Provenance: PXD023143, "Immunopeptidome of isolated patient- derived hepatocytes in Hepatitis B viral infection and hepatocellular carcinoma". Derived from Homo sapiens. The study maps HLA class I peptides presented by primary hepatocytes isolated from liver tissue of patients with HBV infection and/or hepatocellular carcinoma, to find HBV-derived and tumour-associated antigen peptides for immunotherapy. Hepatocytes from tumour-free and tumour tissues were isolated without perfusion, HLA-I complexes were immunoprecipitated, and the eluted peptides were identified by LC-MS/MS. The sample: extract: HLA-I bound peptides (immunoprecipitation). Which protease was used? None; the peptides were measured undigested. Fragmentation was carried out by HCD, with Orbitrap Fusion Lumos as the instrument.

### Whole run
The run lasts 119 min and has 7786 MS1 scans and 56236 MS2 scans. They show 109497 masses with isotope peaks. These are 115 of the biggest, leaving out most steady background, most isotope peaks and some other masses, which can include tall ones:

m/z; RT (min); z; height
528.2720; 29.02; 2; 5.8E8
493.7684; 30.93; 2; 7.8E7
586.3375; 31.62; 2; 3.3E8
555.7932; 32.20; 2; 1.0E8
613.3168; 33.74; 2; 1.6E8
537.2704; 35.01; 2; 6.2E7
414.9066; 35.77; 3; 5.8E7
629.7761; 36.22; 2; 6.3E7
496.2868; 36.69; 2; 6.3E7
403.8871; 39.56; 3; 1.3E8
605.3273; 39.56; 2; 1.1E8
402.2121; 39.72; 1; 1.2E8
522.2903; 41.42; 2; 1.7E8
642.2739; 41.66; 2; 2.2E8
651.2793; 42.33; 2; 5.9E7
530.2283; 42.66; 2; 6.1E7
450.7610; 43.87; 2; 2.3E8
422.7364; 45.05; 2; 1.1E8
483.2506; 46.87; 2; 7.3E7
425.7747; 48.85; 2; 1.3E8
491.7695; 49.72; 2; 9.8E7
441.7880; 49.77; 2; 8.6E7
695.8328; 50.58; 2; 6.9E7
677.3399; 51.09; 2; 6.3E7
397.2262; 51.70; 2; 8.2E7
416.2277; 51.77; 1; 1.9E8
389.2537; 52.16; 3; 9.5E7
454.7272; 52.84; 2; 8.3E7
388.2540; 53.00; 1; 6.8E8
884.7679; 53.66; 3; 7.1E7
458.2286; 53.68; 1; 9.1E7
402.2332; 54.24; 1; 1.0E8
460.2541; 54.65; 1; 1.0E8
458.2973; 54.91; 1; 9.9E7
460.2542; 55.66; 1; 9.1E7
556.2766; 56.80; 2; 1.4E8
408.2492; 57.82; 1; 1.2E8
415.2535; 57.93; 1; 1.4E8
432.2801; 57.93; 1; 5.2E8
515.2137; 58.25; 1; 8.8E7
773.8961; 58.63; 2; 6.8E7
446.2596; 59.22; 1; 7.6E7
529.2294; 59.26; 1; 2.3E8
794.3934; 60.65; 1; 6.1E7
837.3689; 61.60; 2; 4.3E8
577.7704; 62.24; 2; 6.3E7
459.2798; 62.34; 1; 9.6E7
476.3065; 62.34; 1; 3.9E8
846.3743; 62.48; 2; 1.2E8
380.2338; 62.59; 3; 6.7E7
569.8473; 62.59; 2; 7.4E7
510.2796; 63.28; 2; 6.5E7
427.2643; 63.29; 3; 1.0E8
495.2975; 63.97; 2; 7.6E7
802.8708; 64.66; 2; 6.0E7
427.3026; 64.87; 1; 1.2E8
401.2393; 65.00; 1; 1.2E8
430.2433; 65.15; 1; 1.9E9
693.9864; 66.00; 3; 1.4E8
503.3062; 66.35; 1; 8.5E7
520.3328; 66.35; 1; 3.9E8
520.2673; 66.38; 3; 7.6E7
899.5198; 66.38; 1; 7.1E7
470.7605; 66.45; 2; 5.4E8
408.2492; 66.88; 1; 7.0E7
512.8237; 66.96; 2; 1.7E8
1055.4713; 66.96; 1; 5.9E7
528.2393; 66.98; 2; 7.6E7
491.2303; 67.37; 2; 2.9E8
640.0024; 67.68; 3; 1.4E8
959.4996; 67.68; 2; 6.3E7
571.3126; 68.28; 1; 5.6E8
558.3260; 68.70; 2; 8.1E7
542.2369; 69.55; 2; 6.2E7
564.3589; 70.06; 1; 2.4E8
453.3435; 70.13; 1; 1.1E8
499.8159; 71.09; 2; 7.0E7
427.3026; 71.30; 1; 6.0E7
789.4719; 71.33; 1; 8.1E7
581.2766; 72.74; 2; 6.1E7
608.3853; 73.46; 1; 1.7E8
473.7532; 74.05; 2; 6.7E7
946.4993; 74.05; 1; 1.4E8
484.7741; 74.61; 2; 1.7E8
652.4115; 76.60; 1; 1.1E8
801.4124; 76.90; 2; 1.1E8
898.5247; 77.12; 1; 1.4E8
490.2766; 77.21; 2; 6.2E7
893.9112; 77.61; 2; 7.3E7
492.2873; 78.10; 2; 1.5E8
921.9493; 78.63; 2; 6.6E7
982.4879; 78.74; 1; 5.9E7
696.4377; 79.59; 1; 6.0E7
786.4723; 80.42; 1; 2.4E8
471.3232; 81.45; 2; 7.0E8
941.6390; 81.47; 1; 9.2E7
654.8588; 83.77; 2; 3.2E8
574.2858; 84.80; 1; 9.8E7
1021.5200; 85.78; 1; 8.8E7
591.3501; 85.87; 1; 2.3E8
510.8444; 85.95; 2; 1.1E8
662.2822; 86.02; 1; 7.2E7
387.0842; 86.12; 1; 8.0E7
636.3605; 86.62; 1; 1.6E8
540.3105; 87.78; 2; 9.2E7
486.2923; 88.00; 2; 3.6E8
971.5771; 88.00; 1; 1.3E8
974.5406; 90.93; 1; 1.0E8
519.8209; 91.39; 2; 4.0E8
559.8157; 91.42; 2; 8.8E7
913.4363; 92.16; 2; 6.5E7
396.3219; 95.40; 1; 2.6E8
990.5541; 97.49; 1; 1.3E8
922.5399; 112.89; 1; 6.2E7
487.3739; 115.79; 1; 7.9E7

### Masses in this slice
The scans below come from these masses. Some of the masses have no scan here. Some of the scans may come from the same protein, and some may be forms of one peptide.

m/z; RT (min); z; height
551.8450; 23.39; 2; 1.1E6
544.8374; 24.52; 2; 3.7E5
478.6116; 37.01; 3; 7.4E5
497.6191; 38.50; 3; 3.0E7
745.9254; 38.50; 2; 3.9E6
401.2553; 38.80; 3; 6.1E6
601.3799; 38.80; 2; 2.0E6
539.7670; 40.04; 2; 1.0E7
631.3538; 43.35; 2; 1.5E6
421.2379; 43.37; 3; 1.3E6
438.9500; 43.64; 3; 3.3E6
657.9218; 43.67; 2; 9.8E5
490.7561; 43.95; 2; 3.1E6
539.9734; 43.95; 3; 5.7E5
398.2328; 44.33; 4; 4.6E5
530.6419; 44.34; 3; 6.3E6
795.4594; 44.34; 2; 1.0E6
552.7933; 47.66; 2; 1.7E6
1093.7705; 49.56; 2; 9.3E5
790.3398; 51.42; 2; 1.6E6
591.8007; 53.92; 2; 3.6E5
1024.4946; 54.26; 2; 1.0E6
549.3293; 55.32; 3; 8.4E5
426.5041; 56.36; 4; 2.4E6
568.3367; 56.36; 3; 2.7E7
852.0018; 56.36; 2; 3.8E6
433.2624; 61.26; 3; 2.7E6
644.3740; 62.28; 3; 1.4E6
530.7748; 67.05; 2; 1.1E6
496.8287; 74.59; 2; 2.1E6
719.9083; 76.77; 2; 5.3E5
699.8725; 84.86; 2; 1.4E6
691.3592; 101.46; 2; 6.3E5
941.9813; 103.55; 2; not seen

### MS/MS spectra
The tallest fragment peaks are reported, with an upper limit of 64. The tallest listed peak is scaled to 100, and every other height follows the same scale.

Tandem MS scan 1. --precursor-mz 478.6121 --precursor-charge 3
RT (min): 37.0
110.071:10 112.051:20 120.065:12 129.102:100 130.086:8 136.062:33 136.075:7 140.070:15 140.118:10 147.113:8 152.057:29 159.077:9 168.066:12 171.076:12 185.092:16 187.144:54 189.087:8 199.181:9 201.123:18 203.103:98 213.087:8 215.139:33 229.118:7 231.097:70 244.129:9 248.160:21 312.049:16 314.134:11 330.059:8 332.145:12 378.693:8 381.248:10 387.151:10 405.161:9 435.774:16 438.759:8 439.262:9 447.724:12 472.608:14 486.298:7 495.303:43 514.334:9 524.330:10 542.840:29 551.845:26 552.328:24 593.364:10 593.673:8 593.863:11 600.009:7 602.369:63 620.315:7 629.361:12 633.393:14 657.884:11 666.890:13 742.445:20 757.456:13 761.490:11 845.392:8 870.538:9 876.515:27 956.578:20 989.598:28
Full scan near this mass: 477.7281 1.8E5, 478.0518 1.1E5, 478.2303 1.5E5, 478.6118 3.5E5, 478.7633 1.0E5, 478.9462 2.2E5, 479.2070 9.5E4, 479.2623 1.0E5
Peak identities:
120.065  y1
187.144  internal TI-CO
201.123  y4-NH3^2
203.103  a2
213.087  b2-H2O
215.139  internal TI
229.118  internal ID
231.097  b2
244.129  internal DK
248.160  y2
314.134  b3-H2O
332.145  b3
381.248  y7^2
438.759  y8^2
472.608  prec-H2O^3
486.298  y9-H2O^2
495.303  y9^2
542.840  y10-H2O^2
551.845  y10^2
593.364  y11-H2O^2
593.863  y11-H2O^2 13C
602.369  y11^2
633.393  y6
657.884  b12^2
666.890  y12^2
761.490  y7
876.515  y8
989.598  y9
Best hit: TETIIDKSKAVKT (prob. 99%)

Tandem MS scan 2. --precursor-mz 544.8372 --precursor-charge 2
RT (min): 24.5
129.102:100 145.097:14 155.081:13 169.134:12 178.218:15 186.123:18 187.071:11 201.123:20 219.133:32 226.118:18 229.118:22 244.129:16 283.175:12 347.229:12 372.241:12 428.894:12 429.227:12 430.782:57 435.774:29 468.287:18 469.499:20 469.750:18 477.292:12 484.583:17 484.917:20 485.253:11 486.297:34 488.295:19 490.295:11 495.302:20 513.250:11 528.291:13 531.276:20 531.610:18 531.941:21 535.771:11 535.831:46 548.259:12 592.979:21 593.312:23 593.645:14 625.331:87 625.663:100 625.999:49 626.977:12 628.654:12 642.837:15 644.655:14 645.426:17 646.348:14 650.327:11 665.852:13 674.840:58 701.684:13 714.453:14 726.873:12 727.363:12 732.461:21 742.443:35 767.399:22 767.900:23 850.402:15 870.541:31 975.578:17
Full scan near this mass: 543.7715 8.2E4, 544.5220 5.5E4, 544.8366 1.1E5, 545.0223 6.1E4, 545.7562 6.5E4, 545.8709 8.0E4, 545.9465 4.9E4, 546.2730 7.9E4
Peak identities:
201.123  a2
219.133  y2
229.118  b2
347.229  y3
430.782  y8^2
435.774  b8^2
477.292  b9-H2O^2
486.297  b9^2
488.295  y9^2
535.831  prec-H2O^2
645.426  y6
714.453  y7-H2O
732.461  y7
742.443  b7
870.541  b8
975.578  y9
Best hit: IDKSKAVKTV (prob. 98%)

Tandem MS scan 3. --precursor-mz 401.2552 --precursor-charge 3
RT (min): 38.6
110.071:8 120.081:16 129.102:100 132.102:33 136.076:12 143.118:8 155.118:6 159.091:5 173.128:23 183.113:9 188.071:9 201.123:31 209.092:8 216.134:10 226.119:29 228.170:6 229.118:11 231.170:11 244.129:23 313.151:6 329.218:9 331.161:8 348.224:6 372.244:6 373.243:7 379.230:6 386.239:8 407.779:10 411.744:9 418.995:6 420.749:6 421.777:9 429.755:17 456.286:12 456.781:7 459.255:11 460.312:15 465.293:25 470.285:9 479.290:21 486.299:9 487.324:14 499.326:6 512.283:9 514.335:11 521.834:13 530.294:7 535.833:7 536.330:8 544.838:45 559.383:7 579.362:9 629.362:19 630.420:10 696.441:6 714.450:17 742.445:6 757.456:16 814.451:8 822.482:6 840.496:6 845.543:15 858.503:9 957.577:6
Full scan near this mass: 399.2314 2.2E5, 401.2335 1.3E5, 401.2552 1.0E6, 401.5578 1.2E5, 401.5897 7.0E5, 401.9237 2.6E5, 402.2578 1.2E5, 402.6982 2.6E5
Relative to scan 2, this peptide measures about 113.08 Da heavier. Shared peaks include that scan's b2, b7 and b9^2. Shifted by that mass, divided by the ion's charge: scan 2's y3 to 460.312 (y4 here), y7 to 845.543 (y8 here), y8^2 to 487.324 (y9^2 here), y9^2 to 544.838 (y10^2 here).
Peak identities:
132.102  y1
201.123  a2
229.118  b2
231.170  y2
313.151  internal DKS-H2O
329.218  a3
331.161  internal DKS
386.239  internal SKAV
459.255  internal DKSK
460.312  y4
486.299  b9^2
487.324  y9^2
535.833  b10^2
536.330  y10-NH3^2
544.838  y10^2
559.383  y5
630.420  y6
714.450  a7
742.445  b7
845.543  y8
Best hit: IDKSKAVKTVL (prob. 99%)

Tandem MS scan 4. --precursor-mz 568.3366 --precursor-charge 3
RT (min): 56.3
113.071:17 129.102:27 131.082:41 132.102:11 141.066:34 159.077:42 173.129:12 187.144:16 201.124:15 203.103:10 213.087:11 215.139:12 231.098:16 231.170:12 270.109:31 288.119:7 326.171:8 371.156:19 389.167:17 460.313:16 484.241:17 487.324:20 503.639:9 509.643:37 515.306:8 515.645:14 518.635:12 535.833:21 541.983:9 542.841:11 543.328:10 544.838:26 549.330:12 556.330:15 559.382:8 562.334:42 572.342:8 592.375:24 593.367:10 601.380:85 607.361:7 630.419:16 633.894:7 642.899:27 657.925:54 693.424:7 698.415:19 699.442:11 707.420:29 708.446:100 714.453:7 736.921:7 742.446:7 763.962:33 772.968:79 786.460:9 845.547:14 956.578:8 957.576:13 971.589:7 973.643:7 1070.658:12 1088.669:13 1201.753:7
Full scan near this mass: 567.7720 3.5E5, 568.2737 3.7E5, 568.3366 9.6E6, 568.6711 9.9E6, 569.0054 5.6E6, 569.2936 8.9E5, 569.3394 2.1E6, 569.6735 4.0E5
Relative to scan 3, the neutral mass is about 501.24 Da heavier. Shared peaks include that scan's y1, y2, y4, y5, y6, y8, y9^2 and y10^2. Shifted by that mass, divided by the ion's charge: that scan's b9^2 to 736.921 (b14^2 here), b10^2 to 786.460 (b15^2 here).
Peak identities:
131.082  a2
132.102  y1
141.066  b2-H2O
159.077  b2
173.129  internal TV-CO
187.144  internal TI-CO
201.124  internal TV
203.103  internal TE-CO
213.087  internal TE-H2O
215.139  internal TI
231.098  internal TE
231.170  y2
270.109  b3-H2O
288.119  b3
371.156  b4-H2O
389.167  b4
460.313  y4
484.241  b5-H2O
487.324  y9^2
515.645  y14^3
535.833  y10-H2O^2
544.838  y10^2
549.330  y15^3
559.382  y5
562.334  prec-H2O^3
592.375  y11-H2O^2
601.380  y11^2
630.419  y6
657.925  y12^2
699.442  y13-H2O^2
708.446  y13^2
736.921  b14^2
763.962  y14-H2O^2
772.968  y14^2
786.460  b15^2
845.547  y8
973.643  y9
1070.658  y10-H2O
1088.669  y10
1201.753  y11
Best hit: GTETIIDKSKAVKTVL (prob. 99%)

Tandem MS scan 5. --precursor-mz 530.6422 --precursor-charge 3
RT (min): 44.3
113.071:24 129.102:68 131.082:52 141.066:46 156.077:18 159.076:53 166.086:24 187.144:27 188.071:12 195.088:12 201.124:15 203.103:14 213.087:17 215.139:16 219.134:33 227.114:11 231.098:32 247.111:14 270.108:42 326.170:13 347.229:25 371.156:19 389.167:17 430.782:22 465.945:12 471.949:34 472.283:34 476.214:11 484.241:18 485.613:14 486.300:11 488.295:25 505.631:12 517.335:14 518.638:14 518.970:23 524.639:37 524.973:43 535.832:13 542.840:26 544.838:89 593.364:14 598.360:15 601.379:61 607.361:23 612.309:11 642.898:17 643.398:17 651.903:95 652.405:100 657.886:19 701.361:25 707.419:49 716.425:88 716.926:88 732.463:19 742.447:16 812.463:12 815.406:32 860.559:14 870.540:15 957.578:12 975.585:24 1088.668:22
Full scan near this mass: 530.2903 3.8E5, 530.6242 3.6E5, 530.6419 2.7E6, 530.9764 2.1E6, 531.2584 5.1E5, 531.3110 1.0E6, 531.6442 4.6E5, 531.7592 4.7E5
Relative to scan 4, the neutral mass is about 113.08 Da lighter. The peaks in common include scan 4's b2 and b4. Moved by the same mass, divided by the ion's charge: that scan's y4 to 347.229 (y3 here), y6 to 517.335 (y5 here), y8 to 732.463 (y7 here), y9 to 860.559 (y8 here), y9^2 to 430.782 (y8^2 here).
Peak identities:
131.082  a2
141.066  b2-H2O
159.076  b2
201.124  y2-H2O
203.103  internal TE-CO
213.087  internal TE-H2O
215.139  y4-NH3^2
219.134  y2
231.098  internal TE
270.108  b3-H2O
347.229  y3
371.156  b4-H2O
389.167  b4
430.782  y8^2
484.241  b5-H2O
488.295  y9^2
517.335  y5
524.639  prec-H2O^3
524.973  prec-H2O^3 13C
535.832  y10-H2O^2
544.838  y10^2
601.379  y11^2
642.898  y12-H2O^2
643.398  y12-H2O^2 13C
651.903  y12^2
652.405  y12^2 13C
707.419  y13-H2O^2
716.425  y13^2
716.926  y13^2 13C
732.463  y7
860.559  y8
957.578  y9-H2O
975.585  y9
1088.668  y10
Best hit: GTETIIDKSKAVKTV (prob. 99%)

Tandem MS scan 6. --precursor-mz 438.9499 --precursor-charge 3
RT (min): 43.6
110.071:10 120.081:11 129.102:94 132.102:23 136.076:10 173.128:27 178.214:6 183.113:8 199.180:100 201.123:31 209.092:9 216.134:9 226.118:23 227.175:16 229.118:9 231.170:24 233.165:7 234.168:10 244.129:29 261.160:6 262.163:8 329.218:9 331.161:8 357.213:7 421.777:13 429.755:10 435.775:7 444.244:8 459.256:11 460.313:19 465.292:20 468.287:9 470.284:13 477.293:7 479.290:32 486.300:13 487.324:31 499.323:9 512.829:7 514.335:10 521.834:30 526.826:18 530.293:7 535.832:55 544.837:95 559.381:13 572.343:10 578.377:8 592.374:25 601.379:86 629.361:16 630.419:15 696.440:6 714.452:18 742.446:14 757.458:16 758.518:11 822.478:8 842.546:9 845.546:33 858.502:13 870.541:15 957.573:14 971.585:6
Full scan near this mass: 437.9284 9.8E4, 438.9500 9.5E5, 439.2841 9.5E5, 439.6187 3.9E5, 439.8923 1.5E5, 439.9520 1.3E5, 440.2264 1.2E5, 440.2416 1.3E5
Relative to scan 3, this peptide measures about 113.08 Da heavier. Shared peaks include that scan's y1, y2, y4, y5, y6, y8, y9^2 and y10^2. Moved by the same mass, divided by the ion's charge: scan 3's b10^2 to 592.374 (b11^2 here).
Peak identities:
132.102  y1
173.128  internal TV-CO
183.113  internal TV-H2O
199.180  a2
201.123  internal TV
216.134  internal KS
227.175  b2
229.118  internal ID
231.170  y2
244.129  internal DK
329.218  internal VKT
331.161  internal DKS
357.213  internal IDK
444.244  internal IDKS
459.256  internal DKSK
460.313  y4
487.324  y9^2
535.832  y10-H2O^2
544.837  y10^2
559.381  y5
592.374  b11^2
601.379  y11^2
630.419  y6
758.518  y7
845.546  y8
Best hit: IIDKSKAVKTVL (prob. 99%)

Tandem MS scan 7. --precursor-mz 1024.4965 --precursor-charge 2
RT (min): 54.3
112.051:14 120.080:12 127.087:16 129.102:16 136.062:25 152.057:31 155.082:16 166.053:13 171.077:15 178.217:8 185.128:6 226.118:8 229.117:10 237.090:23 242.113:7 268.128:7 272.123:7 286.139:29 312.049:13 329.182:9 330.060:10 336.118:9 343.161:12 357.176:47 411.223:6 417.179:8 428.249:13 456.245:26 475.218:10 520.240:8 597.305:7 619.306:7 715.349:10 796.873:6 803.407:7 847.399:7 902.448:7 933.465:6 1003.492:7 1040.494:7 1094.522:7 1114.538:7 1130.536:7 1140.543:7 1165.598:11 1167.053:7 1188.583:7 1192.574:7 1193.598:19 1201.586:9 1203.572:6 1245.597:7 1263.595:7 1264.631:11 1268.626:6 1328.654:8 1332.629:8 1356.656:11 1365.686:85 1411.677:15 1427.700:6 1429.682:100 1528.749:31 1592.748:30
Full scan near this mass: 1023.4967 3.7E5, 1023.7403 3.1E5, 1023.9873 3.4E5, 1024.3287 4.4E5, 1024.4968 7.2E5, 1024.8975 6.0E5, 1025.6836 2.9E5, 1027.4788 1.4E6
Peak identities:
166.053  y1
185.128  internal IA
229.117  internal DI
237.090  y2
242.113  internal PSG
268.128  b3-H2O
286.139  b3
329.182  a4
357.176  b4
428.249  a5
456.245  b5
619.306  b6
715.349  y16^2
796.873  y17^2
847.399  y10
933.465  b21-NH3^2
1003.492  y11
1188.583  y13
1201.586  b12
1245.597  y14
1268.626  y15-CH4SO
1332.629  y15
1365.686  y16-CH4SO
1411.677  y16-H2O
1429.682  y16
1528.749  y17-CH4SO
1592.748  y17
Best hit: GDIAVYPSGNARPTGGAGAVAM[+15.9949] (prob. 99%)

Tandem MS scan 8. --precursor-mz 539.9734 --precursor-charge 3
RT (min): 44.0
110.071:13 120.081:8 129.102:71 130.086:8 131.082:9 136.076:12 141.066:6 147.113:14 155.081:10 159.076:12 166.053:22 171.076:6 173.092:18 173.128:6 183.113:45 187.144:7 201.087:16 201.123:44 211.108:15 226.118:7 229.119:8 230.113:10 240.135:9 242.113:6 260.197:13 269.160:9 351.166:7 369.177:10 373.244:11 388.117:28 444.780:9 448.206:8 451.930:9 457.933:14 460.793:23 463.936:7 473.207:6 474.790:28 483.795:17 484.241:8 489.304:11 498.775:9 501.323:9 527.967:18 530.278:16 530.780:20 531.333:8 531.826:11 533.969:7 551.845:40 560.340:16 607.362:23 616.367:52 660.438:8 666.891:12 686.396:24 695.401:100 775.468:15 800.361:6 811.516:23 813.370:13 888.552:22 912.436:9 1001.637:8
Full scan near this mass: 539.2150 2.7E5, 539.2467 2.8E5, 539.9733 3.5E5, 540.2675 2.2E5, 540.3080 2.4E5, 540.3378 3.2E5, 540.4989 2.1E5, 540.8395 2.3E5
Peak identities:
129.102  y1-H2O
130.086  y1-NH3
147.113  y1
201.123  a2
211.108  b2-H2O
229.119  b2
369.177  b4-H2O
444.780  y8^2
463.936  y13^3
501.323  y9^2
533.969  prec-H2O^3
551.845  y10^2
607.362  y11-H2O^2
616.367  y11^2
660.438  y6
666.891  y12^2
686.396  y13-H2O^2
695.401  y13^2
775.468  y7
888.552  y8
1001.637  y9
Best hit: EVGTETIIDKSKAVK (prob. 99%)

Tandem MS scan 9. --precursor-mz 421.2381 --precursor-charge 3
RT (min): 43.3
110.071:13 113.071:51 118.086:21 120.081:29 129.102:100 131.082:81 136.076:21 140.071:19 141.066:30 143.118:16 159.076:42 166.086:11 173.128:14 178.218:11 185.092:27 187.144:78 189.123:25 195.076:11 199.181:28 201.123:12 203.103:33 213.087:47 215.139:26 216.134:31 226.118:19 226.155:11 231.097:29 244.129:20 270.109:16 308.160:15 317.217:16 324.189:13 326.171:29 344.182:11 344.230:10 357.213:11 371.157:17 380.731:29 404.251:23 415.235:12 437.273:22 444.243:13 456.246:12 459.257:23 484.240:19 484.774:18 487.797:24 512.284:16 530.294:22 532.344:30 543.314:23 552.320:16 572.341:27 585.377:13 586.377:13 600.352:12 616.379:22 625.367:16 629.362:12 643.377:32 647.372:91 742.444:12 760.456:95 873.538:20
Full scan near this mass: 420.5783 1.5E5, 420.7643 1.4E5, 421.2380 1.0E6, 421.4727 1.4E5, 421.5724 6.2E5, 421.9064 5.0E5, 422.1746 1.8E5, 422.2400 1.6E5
Relative to scan 5, the neutral mass is about 328.21 Da lighter. The peaks in common include scan 5's b2. Moved by the same mass, divided by the ion's charge: that scan's y5 to 189.123 (y2 here), y7 to 404.251 (y4 here), y8 to 532.344 (y5 here), y9 to 647.372 (y6 here), y9^2 to 324.189 (y6^2 here).
Peak identities:
118.086  y1
131.082  a2
141.066  b2-H2O
159.076  b2
187.144  internal TI-CO
189.123  y2
203.103  internal TE-CO
213.087  internal TE-H2O
215.139  internal TI
216.134  internal KS
231.097  internal TE
244.129  internal DK
270.109  b3-H2O
317.217  y3
324.189  y6^2
326.171  internal ETI-H2O
344.182  internal ETI
344.230  internal KSK
357.213  internal IDK
371.157  b4-H2O
380.731  y7^2
404.251  y4
415.235  prec-H2O^3
437.273  y8^2
444.243  internal IDKS
459.257  internal DKSK
484.240  b5-H2O
487.797  y9^2
532.344  y5
543.314  y10-H2O^2
552.320  y10^2
629.362  y6-H2O
647.372  y6
742.444  y7-H2O
760.456  y7
873.538  y8
Best hit: GTETIIDKSKAV (prob. 99%)

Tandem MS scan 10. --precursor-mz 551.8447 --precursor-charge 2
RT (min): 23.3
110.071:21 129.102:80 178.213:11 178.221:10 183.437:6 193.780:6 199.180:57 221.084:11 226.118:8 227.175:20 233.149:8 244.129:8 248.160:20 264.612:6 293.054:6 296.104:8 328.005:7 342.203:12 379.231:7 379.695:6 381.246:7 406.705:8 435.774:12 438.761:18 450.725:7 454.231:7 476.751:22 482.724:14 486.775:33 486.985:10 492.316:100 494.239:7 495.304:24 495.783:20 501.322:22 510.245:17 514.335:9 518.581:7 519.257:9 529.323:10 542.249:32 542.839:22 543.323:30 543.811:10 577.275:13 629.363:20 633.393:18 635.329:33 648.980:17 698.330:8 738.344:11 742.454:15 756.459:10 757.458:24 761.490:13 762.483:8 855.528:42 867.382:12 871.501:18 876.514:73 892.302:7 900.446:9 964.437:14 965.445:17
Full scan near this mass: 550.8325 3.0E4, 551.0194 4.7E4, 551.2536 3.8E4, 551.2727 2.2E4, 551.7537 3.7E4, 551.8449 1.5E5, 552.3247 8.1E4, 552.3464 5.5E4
Compared with scan 6, the neutral mass is about 212.15 Da lighter. The peaks in common include scan 6's b2. Shifted by that mass, divided by the ion's charge: that scan's y4 to 248.160 (y2 here), y8 to 633.393 (y6 here), y9^2 to 381.246 (y7^2 here), y10^2 to 438.761 (y8^2 here), y11^2 to 495.304 (y9^2 here).
Peak identities:
199.180  a2
227.175  b2
244.129  internal DK
248.160  y2
342.203  b3
381.246  y7^2
438.761  y8^2
492.316  b9^2
495.304  y9^2
542.839  prec-H2O^2
633.393  y6
756.459  b7
761.490  y7
855.528  b8
876.514  y8
Best hit: IIDKSKAVKT (prob. 99%)

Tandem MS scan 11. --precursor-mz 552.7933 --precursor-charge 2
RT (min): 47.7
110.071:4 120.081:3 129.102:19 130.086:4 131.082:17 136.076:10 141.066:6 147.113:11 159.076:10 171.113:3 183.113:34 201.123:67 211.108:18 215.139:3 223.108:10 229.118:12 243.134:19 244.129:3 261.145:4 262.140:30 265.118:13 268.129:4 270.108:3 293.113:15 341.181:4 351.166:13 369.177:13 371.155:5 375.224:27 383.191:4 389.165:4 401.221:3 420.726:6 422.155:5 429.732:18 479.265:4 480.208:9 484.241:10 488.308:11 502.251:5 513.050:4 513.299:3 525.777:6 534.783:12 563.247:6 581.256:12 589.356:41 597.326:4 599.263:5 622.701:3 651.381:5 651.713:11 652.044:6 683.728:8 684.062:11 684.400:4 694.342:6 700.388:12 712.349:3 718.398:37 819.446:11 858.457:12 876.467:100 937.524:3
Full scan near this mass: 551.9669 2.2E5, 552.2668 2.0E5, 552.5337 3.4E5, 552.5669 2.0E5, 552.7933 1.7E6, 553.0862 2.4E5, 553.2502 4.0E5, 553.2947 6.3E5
Against scan 8, this peptide measures about 513.33 Da lighter. Shared peaks include that scan's b2 and y1. Shifted by that mass: that scan's y7 to 262.140 (y2 here), y8 to 375.224 (y3 here), y9 to 488.308 (y4 here).
Peak identities:
129.102  y1-H2O
130.086  y1-NH3
131.082  internal GT-CO
141.066  internal GT-H2O
147.113  y1
159.076  internal GT
201.123  a2
211.108  b2-H2O
215.139  internal TI
229.118  b2
244.129  y2-H2O
262.140  y2
268.129  b3-H2O
369.177  b4-H2O
375.224  y3
389.165  internal GTET
401.221  y7-H2O^2
429.732  y8-H2O^2
479.265  y9-H2O^2
488.308  y4
589.356  y5
599.263  b6-H2O
700.388  y6-H2O
712.349  b7-H2O
718.398  y6
819.446  y7
858.457  y8-H2O
876.467  y8
Best hit: EVGTETIIDK (prob. 99%)

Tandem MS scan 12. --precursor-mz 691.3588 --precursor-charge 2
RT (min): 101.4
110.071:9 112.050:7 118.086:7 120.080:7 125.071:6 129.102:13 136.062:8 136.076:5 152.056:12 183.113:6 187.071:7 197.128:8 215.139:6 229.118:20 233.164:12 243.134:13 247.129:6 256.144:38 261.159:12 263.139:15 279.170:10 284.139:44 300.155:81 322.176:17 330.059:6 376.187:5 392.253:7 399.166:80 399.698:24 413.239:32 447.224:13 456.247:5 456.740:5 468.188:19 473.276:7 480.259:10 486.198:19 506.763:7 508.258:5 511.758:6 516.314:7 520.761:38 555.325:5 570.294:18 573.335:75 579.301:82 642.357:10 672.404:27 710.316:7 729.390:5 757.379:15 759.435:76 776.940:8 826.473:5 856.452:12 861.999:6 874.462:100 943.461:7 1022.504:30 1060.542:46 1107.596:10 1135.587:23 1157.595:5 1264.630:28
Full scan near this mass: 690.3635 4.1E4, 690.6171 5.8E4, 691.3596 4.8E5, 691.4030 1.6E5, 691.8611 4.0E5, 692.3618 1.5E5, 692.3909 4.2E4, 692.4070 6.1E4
Peak identities:
118.086  y1
197.128  a2
215.139  internal LE-CO
229.118  y2-H2O
243.134  internal LE
247.129  y2
256.144  internal PW-CO
284.139  internal PW
322.176  b3
399.166  internal PWD
480.259  a4
486.198  internal PWDS
508.258  b4
511.758  b9^2
516.314  y4
555.325  y5-H2O
570.294  y10-H2O^2
573.335  y5
579.301  y10^2
672.404  y6
710.316  b6
759.435  y7
856.452  y8-H2O
874.462  y8
1022.504  b9
1060.542  y9
1107.596  a10
1135.587  b10
1157.595  y10
1264.630  b11
Best hit: [-17.0265]-QLPWDSVGRLEV (prob. 99%)

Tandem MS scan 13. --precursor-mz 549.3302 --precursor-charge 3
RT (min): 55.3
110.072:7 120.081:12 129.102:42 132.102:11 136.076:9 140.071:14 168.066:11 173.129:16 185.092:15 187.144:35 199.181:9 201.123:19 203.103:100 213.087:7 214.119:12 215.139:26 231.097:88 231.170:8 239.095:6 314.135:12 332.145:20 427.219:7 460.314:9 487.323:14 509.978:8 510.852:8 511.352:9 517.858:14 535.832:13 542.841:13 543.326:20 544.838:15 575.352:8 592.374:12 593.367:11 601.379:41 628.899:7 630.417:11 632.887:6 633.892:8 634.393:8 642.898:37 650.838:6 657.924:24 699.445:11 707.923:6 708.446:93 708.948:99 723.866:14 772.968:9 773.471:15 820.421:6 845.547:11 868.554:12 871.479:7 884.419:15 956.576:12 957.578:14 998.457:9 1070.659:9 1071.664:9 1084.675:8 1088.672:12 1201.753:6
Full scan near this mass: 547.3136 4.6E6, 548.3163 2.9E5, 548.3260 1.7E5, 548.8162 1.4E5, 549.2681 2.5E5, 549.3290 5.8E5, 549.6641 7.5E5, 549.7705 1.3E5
Relative to scan 4, this peptide measures about 57.02 Da lighter. Shared peaks include scan 4's y9^2, y10, y10^2, y11, y11^2, y12^2, y13^2 and y14^2. Moved by the same mass: scan 4's b3 to 231.097 (b2 here), b4 to 332.145 (b3 here).
Peak identities:
132.102  y1
173.129  internal TV-CO
187.144  internal TI-CO
201.123  internal TV
203.103  a2
213.087  b2-H2O
215.139  internal TI
231.097  b2
231.170  y2
314.135  b3-H2O
332.145  b3
427.219  b4-H2O
460.314  y4
487.323  y9^2
535.832  y10-H2O^2
543.326  prec-H2O^3
544.838  y10^2
592.374  y11-H2O^2
601.379  y11^2
630.417  y6
657.924  y12^2
699.445  y13-H2O^2
708.446  y13^2
708.948  y13^2 13C
772.968  y14^2
773.471  y14^2 13C
845.547  y8
1070.659  y10-H2O
1071.664  y10-H2O 13C
1088.672  y10
1201.753  y11
Best hit: TETIIDKSKAVKTVL (prob. 99%)

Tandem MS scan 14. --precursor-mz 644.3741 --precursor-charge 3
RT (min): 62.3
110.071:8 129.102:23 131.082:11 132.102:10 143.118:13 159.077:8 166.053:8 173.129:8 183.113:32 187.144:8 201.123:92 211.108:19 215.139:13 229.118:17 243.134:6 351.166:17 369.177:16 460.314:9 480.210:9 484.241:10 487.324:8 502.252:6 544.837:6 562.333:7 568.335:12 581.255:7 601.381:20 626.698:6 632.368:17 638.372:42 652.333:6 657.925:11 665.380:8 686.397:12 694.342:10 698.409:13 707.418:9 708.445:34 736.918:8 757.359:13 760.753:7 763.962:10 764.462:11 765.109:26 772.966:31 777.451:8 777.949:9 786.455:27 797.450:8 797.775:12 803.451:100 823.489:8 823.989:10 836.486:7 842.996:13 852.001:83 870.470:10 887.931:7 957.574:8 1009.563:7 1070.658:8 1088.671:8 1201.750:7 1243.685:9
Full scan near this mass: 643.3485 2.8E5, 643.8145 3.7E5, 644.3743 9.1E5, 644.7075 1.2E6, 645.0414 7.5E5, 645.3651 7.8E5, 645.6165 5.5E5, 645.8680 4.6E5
Relative to scan 4, this peptide measures about 228.11 Da heavier. The peaks in common include that scan's y9^2, y10, y10^2, y11, y11^2, y12^2, y13^2 and y14^2.
Peak identities:
131.082  internal GT-CO
132.102  y1
159.077  internal GT
187.144  internal TI-CO
201.123  a2
211.108  b2-H2O
215.139  internal TI
229.118  b2
369.177  b4-H2O
460.314  y4
487.324  y9^2
544.837  y10^2
568.335  y16^3
601.381  y11^2
638.372  prec-H2O^3
657.925  y12^2
708.445  y13^2
763.962  y14-H2O^2
764.462  y14-H2O^2 13C
772.966  y14^2
823.489  y15^2
823.989  y15^2 13C
842.996  y16-H2O^2
852.001  y16^2
1070.658  y10-H2O
1088.671  y10
1201.750  y11
Best hit: EVGTETIIDKSKAVKTVL (prob. 99%)

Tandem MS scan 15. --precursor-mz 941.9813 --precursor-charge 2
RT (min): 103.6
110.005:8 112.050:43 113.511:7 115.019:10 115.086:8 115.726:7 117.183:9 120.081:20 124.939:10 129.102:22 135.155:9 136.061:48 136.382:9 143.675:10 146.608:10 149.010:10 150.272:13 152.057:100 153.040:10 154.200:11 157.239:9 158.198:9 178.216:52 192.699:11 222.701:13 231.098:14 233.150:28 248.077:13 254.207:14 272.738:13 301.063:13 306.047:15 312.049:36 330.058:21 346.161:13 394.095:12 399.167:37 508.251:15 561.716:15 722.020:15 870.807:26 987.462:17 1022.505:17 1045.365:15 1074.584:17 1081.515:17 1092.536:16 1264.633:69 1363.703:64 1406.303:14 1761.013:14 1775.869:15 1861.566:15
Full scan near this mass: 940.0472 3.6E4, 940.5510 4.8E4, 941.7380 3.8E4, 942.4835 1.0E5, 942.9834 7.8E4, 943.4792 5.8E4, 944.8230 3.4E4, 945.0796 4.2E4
Relative to scan 12, this peptide measures about 501.25 Da heavier. Recurring here: scan 12's b4, b9 and b11. Moved by the same mass: scan 12's y5 to 1074.584 (y10 here).
Peak identities:
233.150  y2
508.251  b4
1022.505  b9
1074.584  y10
1264.633  b11
1363.703  b12
Best hit: [-17.0265]-QLPWDSVGRLEVGTETI (prob. 90%)

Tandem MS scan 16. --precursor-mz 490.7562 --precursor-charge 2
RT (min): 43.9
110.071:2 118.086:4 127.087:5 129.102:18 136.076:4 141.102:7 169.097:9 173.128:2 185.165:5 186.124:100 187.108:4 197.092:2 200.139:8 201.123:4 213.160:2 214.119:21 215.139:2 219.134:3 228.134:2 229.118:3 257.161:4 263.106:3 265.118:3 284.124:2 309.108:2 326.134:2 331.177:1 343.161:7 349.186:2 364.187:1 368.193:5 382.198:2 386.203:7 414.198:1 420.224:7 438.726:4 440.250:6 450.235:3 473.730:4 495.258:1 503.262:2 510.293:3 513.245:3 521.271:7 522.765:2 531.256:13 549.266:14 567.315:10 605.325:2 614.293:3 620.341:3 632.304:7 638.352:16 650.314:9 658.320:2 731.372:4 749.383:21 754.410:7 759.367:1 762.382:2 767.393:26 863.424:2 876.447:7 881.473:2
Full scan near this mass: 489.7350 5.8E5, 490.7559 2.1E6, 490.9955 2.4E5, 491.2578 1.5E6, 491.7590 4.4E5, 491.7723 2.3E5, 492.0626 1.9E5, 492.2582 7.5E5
Peak identities:
118.086  y1
136.076  Imm-Y
186.124  a2
197.092  b2-NH3
201.123  y2-H2O
214.119  b2
219.134  y2
229.118  internal VE
257.161  internal AGK
265.118  internal YT
326.134  b3-NH3
343.161  b3
349.186  internal GKY
364.187  y3-H2O
382.198  y3
386.203  a4
414.198  b4
420.224  internal AGKY
450.235  internal GKYT
510.293  y4
567.315  y5
620.341  y6-H2O
638.352  y6
749.383  y7-H2O
762.382  b7
767.393  y7
863.424  b8
Best hit: NVEAGKYTV (prob. 99%)

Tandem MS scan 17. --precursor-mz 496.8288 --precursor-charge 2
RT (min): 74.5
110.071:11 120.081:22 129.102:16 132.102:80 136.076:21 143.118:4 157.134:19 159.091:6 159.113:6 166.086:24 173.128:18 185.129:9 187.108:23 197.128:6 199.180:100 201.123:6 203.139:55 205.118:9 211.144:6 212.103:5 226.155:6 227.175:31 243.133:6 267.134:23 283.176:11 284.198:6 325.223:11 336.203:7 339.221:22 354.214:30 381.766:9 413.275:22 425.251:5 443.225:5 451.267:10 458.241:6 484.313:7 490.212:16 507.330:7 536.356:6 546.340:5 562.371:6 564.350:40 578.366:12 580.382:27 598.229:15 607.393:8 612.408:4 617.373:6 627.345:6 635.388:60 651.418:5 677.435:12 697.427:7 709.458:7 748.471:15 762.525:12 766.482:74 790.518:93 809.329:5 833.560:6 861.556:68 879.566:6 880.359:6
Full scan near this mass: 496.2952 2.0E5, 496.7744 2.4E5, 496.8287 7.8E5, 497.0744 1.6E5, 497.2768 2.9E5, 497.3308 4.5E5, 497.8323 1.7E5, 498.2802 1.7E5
Peak identities:
132.102  y1
185.129  y2-H2O
199.180  a2
203.139  y2
211.144  internal PL
226.155  internal PK
227.175  b2
283.176  internal GPK
284.198  b3
339.221  b7^2
354.214  internal GPKA
413.275  y4
484.313  y5
507.330  internal PKAPL
562.371  b6-H2O
578.366  internal PKAPLA
580.382  b6
612.408  y6
677.435  b7
709.458  y7
762.525  a8
766.482  y8
790.518  b8
833.560  a9
861.556  b9
879.566  y9
Best hit: LIGPKAPLAL (prob. 99%)

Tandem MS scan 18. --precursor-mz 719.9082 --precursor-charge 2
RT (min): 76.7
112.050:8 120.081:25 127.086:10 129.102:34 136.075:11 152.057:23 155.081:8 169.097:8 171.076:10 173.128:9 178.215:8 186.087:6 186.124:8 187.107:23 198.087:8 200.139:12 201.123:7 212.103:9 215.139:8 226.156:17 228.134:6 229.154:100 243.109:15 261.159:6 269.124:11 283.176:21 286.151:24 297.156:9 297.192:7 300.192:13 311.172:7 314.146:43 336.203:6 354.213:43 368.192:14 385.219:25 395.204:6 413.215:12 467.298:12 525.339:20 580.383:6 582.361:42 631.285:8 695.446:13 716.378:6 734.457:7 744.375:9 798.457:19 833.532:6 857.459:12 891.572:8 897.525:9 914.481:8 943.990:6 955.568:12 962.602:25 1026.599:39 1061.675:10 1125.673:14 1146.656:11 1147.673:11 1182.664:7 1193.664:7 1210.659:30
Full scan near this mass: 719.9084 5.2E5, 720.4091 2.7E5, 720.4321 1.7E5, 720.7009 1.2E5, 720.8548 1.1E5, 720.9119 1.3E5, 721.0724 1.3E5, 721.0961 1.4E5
Peak identities:
127.086  internal GP-CO
155.081  internal GP
169.097  internal AP
186.087  b3
200.139  internal KA
226.156  internal PK
228.134  internal GAV
229.154  y2
243.109  b4
283.176  internal GPK
286.151  a5
297.192  internal PKA
300.192  y3
314.146  b5
354.213  internal GPKA
385.219  a6
395.204  b6-H2O
413.215  b6
525.339  y5
582.361  y6
631.285  b8
695.446  y7
716.378  a9
744.375  b9
857.459  b10
891.572  y9-CH4SO
914.481  b11
955.568  y9
962.602  y10-CH4SO
1026.599  y10
1061.675  y11-CH4SO
1125.673  y11
1146.656  b14-CH4SO
1182.664  a14
1210.659  b14
Best hit: GGAGAVAM[+15.9949]LIGPKAPL (prob. 99%)

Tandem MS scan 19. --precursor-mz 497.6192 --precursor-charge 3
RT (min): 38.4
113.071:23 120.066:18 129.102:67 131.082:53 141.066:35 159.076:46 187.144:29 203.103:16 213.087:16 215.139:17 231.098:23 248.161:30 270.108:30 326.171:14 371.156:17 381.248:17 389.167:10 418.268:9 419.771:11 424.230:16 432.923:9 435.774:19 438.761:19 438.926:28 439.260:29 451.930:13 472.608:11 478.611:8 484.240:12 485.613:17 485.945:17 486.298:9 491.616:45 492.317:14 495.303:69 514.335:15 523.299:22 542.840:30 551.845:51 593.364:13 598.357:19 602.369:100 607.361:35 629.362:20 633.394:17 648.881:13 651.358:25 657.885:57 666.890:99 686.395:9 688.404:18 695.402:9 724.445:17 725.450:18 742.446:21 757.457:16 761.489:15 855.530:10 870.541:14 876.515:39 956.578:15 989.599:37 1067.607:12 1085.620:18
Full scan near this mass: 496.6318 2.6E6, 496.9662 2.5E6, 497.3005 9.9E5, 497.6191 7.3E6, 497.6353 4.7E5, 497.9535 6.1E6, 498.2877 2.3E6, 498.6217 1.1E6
Relative to scan 1, the neutral mass is about 57.02 Da heavier. Shared peaks include that scan's y7^2, y8, y8^2, y9, y9^2, y10^2, y11^2 and y12^2. Moved by the same mass, divided by the ion's charge: scan 1's b3 to 389.167 (b4 here), b12^2 to 686.395 (b13^2 here).
Peak identities:
120.066  y1
131.082  a2
141.066  b2-H2O
159.076  b2
187.144  internal TI-CO
203.103  internal TE-CO
213.087  internal TE-H2O
215.139  internal TI
231.098  internal TE
248.161  y2
270.108  b3-H2O
371.156  b4-H2O
381.248  y7^2
389.167  b4
418.268  y4
438.761  y8^2
478.611  y13^3
484.240  b5-H2O
486.298  y9-H2O^2
491.616  prec-H2O^3
495.303  y9^2
542.840  y10-H2O^2
551.845  y10^2
593.364  y11-H2O^2
602.369  y11^2
633.394  y6
657.885  y12-H2O^2
666.890  y12^2
686.395  b13^2
761.489  y7
876.515  y8
989.599  y9
Best hit: GTETIIDKSKAVKT (prob. 99%)

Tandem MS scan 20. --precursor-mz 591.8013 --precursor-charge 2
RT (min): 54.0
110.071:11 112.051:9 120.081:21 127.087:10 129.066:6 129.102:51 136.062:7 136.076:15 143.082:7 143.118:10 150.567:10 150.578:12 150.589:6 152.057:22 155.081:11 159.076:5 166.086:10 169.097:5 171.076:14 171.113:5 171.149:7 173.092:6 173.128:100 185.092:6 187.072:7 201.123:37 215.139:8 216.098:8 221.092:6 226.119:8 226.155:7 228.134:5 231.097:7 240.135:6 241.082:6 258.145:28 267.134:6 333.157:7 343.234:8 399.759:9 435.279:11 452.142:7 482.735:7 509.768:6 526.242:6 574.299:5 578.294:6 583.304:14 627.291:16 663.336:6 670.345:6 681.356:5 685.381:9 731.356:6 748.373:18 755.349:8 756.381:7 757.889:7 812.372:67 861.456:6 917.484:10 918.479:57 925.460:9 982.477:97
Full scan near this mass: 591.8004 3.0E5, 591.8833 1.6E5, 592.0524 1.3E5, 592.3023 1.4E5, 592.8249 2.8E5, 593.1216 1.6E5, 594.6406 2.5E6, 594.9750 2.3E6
Peak identities:
120.081  Imm-F
143.118  internal GL-CO
166.086  y1
171.113  internal GL
173.128  a2
201.123  b2
228.134  internal GLG
240.135  b3-H2O
258.145  b3
482.735  y9-H2O^2
526.242  y4
627.291  y5
748.373  y7-CH4SO
755.349  y6
812.372  y7
861.456  y8-CH4SO
918.479  y9-CH4SO
925.460  y8
982.477  y9
Best hit: TVGLGQTRM[+15.9949]GF (prob. 99%)

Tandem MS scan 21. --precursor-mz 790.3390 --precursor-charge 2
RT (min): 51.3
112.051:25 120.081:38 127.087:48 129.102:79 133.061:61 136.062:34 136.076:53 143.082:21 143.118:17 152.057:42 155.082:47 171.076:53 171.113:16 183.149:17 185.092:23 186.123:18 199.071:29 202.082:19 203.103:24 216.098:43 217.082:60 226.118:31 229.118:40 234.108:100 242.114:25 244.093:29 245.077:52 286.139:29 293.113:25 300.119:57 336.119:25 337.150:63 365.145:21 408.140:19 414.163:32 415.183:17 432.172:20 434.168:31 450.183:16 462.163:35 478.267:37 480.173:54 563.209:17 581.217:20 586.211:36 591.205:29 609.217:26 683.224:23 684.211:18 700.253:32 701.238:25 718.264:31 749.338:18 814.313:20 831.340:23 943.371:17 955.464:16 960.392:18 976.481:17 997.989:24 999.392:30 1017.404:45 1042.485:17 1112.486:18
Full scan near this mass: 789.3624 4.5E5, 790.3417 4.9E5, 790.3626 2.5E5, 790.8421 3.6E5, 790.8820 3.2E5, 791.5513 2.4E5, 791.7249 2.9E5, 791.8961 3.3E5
Peak identities:
133.061  y1
216.098  a2
217.082  y2-NH3
234.108  y2
244.093  b2
286.139  internal GID
415.183  internal DIEG
432.172  y4-H2O
450.183  y4
586.211  b6-NH3
700.253  b7-H2O
701.238  b7-NH3
718.264  b7
749.338  y7
831.340  b8
943.371  b9-NH3
960.392  b9
1017.404  b10
1112.486  b11-H2O
Best hit: QDSGNTDIEGIDTTN (prob. 99%)

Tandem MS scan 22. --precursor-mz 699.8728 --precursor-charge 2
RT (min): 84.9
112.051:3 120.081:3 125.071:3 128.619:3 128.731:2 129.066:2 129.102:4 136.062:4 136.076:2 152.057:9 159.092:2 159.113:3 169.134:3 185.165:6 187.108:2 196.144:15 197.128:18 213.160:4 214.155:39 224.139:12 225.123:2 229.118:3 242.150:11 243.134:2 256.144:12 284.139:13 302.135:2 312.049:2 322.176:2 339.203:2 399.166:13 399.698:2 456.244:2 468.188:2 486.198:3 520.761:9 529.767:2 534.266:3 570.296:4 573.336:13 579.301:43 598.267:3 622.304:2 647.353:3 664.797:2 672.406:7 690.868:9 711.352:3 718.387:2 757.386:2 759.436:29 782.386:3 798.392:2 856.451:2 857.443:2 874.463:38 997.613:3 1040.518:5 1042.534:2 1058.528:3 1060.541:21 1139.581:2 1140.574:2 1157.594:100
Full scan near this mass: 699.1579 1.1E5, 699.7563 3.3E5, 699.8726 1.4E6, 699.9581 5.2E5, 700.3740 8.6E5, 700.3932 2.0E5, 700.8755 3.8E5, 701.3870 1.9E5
Against scan 12, this peptide measures about 17.03 Da heavier. Shared peaks include that scan's y5, y6, y7, y8, y9, y10 and y10^2. Shifted by that mass: that scan's b3 to 339.203.
Peak identities:
159.092  Imm-W
159.113  internal SV-CO
187.108  internal SV
214.155  a2
224.139  b2-H2O
225.123  b2-NH3
229.118  y2-H2O
242.150  b2
243.134  internal LE
256.144  internal PW-CO
284.139  internal PW
302.135  internal DSV
322.176  b3-NH3
339.203  b3
399.166  internal PWD
486.198  internal PWDS
570.296  y10-H2O^2
573.336  y5
579.301  y10^2
622.304  b5-H2O
672.406  y6
690.868  prec-H2O^2
759.436  y7
856.451  y8-H2O
857.443  y8-NH3
874.463  y8
1042.534  y9-H2O
1060.541  y9
1139.581  y10-H2O
1140.574  y10-NH3
1157.594  y10
Best hit: QLPWDSVGRLEV (prob. 99%)

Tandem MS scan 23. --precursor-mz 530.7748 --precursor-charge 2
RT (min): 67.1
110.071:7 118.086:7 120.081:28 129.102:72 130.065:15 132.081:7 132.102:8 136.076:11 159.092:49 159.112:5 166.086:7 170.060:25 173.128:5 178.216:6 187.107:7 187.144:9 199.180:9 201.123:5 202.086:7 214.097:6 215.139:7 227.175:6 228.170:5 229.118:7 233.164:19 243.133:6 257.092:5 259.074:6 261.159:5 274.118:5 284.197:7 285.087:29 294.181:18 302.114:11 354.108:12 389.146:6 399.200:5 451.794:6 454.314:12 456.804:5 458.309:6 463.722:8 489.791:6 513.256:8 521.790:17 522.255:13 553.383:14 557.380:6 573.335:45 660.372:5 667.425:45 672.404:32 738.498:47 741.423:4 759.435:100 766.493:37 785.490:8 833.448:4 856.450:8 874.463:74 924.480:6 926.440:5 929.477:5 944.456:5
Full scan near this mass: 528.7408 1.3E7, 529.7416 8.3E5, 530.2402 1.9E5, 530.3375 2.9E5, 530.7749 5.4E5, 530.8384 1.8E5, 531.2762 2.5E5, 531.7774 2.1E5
Against scan 22, this peptide measures about 338.20 Da lighter. The peaks in common include scan 22's y5, y6, y7 and y8.
Peak identities:
118.086  y1
159.092  Imm-W
229.118  y2-H2O
274.118  a2
302.114  b2
389.146  b3
399.200  b7-NH3^2
463.722  b8-NH3^2
573.335  y5
672.404  y6
741.423  y7-H2O
759.435  y7
856.450  y8-H2O
874.463  y8
926.440  b8-NH3
Best hit: WDSVGRLEV (prob. 99%)

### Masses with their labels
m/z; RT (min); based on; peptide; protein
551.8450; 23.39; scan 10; IIDKSKAVKT; HMGCS2
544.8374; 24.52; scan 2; IDKSKAVKTV; HMGCS2
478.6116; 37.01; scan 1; TETIIDKSKAVKT; HMGCS2
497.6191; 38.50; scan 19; GTETIIDKSKAVKT; HMGCS2
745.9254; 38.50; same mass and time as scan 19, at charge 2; GTETIIDKSKAVKT; HMGCS2
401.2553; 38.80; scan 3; IDKSKAVKTVL; HMGCS2
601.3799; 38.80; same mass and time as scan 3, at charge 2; IDKSKAVKTVL; HMGCS2
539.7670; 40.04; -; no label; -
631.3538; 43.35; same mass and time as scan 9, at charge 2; GTETIIDKSKAV; HMGCS2
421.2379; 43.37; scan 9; GTETIIDKSKAV; HMGCS2
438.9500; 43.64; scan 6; IIDKSKAVKTVL; HMGCS2
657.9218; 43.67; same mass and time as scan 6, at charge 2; IIDKSKAVKTVL; HMGCS2
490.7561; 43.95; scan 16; NVEAGKYTV; HMGCS2
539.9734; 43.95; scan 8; EVGTETIIDKSKAVK; HMGCS2
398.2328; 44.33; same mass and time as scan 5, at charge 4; GTETIIDKSKAVKTV; HMGCS2
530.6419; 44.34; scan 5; GTETIIDKSKAVKTV; HMGCS2
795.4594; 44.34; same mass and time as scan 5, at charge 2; GTETIIDKSKAVKTV; HMGCS2
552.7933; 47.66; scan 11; EVGTETIIDK; HMGCS2 (or a close relative)
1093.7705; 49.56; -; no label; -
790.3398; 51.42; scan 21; QDSGNTDIEGIDTTN; HMGCS2
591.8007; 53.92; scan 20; TVGLGQTRM[+15.9949]GF; HMGCS2
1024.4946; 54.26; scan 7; GDIAVYPSGNARPTGGAGAVAM[+15.9949]; HMGCS2
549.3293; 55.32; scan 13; TETIIDKSKAVKTVL; HMGCS2
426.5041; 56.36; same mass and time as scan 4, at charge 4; GTETIIDKSKAVKTVL; HMGCS2
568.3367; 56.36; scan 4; GTETIIDKSKAVKTVL; HMGCS2
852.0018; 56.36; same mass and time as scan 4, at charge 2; GTETIIDKSKAVKTVL; HMGCS2
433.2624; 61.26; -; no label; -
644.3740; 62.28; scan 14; EVGTETIIDKSKAVKTVL; HMGCS2
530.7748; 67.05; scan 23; WDSVGRLEV; HMGCS2
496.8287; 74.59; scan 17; LIGPKAPLAL; HMGCS2
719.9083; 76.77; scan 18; GGAGAVAM[+15.9949]LIGPKAPL; HMGCS2
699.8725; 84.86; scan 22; QLPWDSVGRLEV; HMGCS2
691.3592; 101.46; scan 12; [-17.0265]-QLPWDSVGRLEV; HMGCS2
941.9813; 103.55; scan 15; [-17.0265]-QLPWDSVGRLEVGTETI; HMGCS2

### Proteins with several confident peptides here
- Scans 1, 2, 3, 4, 5, 6, 7, 8, 9, 10, 11, 12, 13, 14, 15, 16, 17, 18, 19, 20, 21, 22 and 23: 22 peptides of Hydroxymethylglutaryl-CoA synthase, mitochondrial (HMGCS2, P54868). These scans cover residues 78-95, 118-145, 150-164 and 195-226 of its 508 residues. 1 of the peptides could also come from a close relative.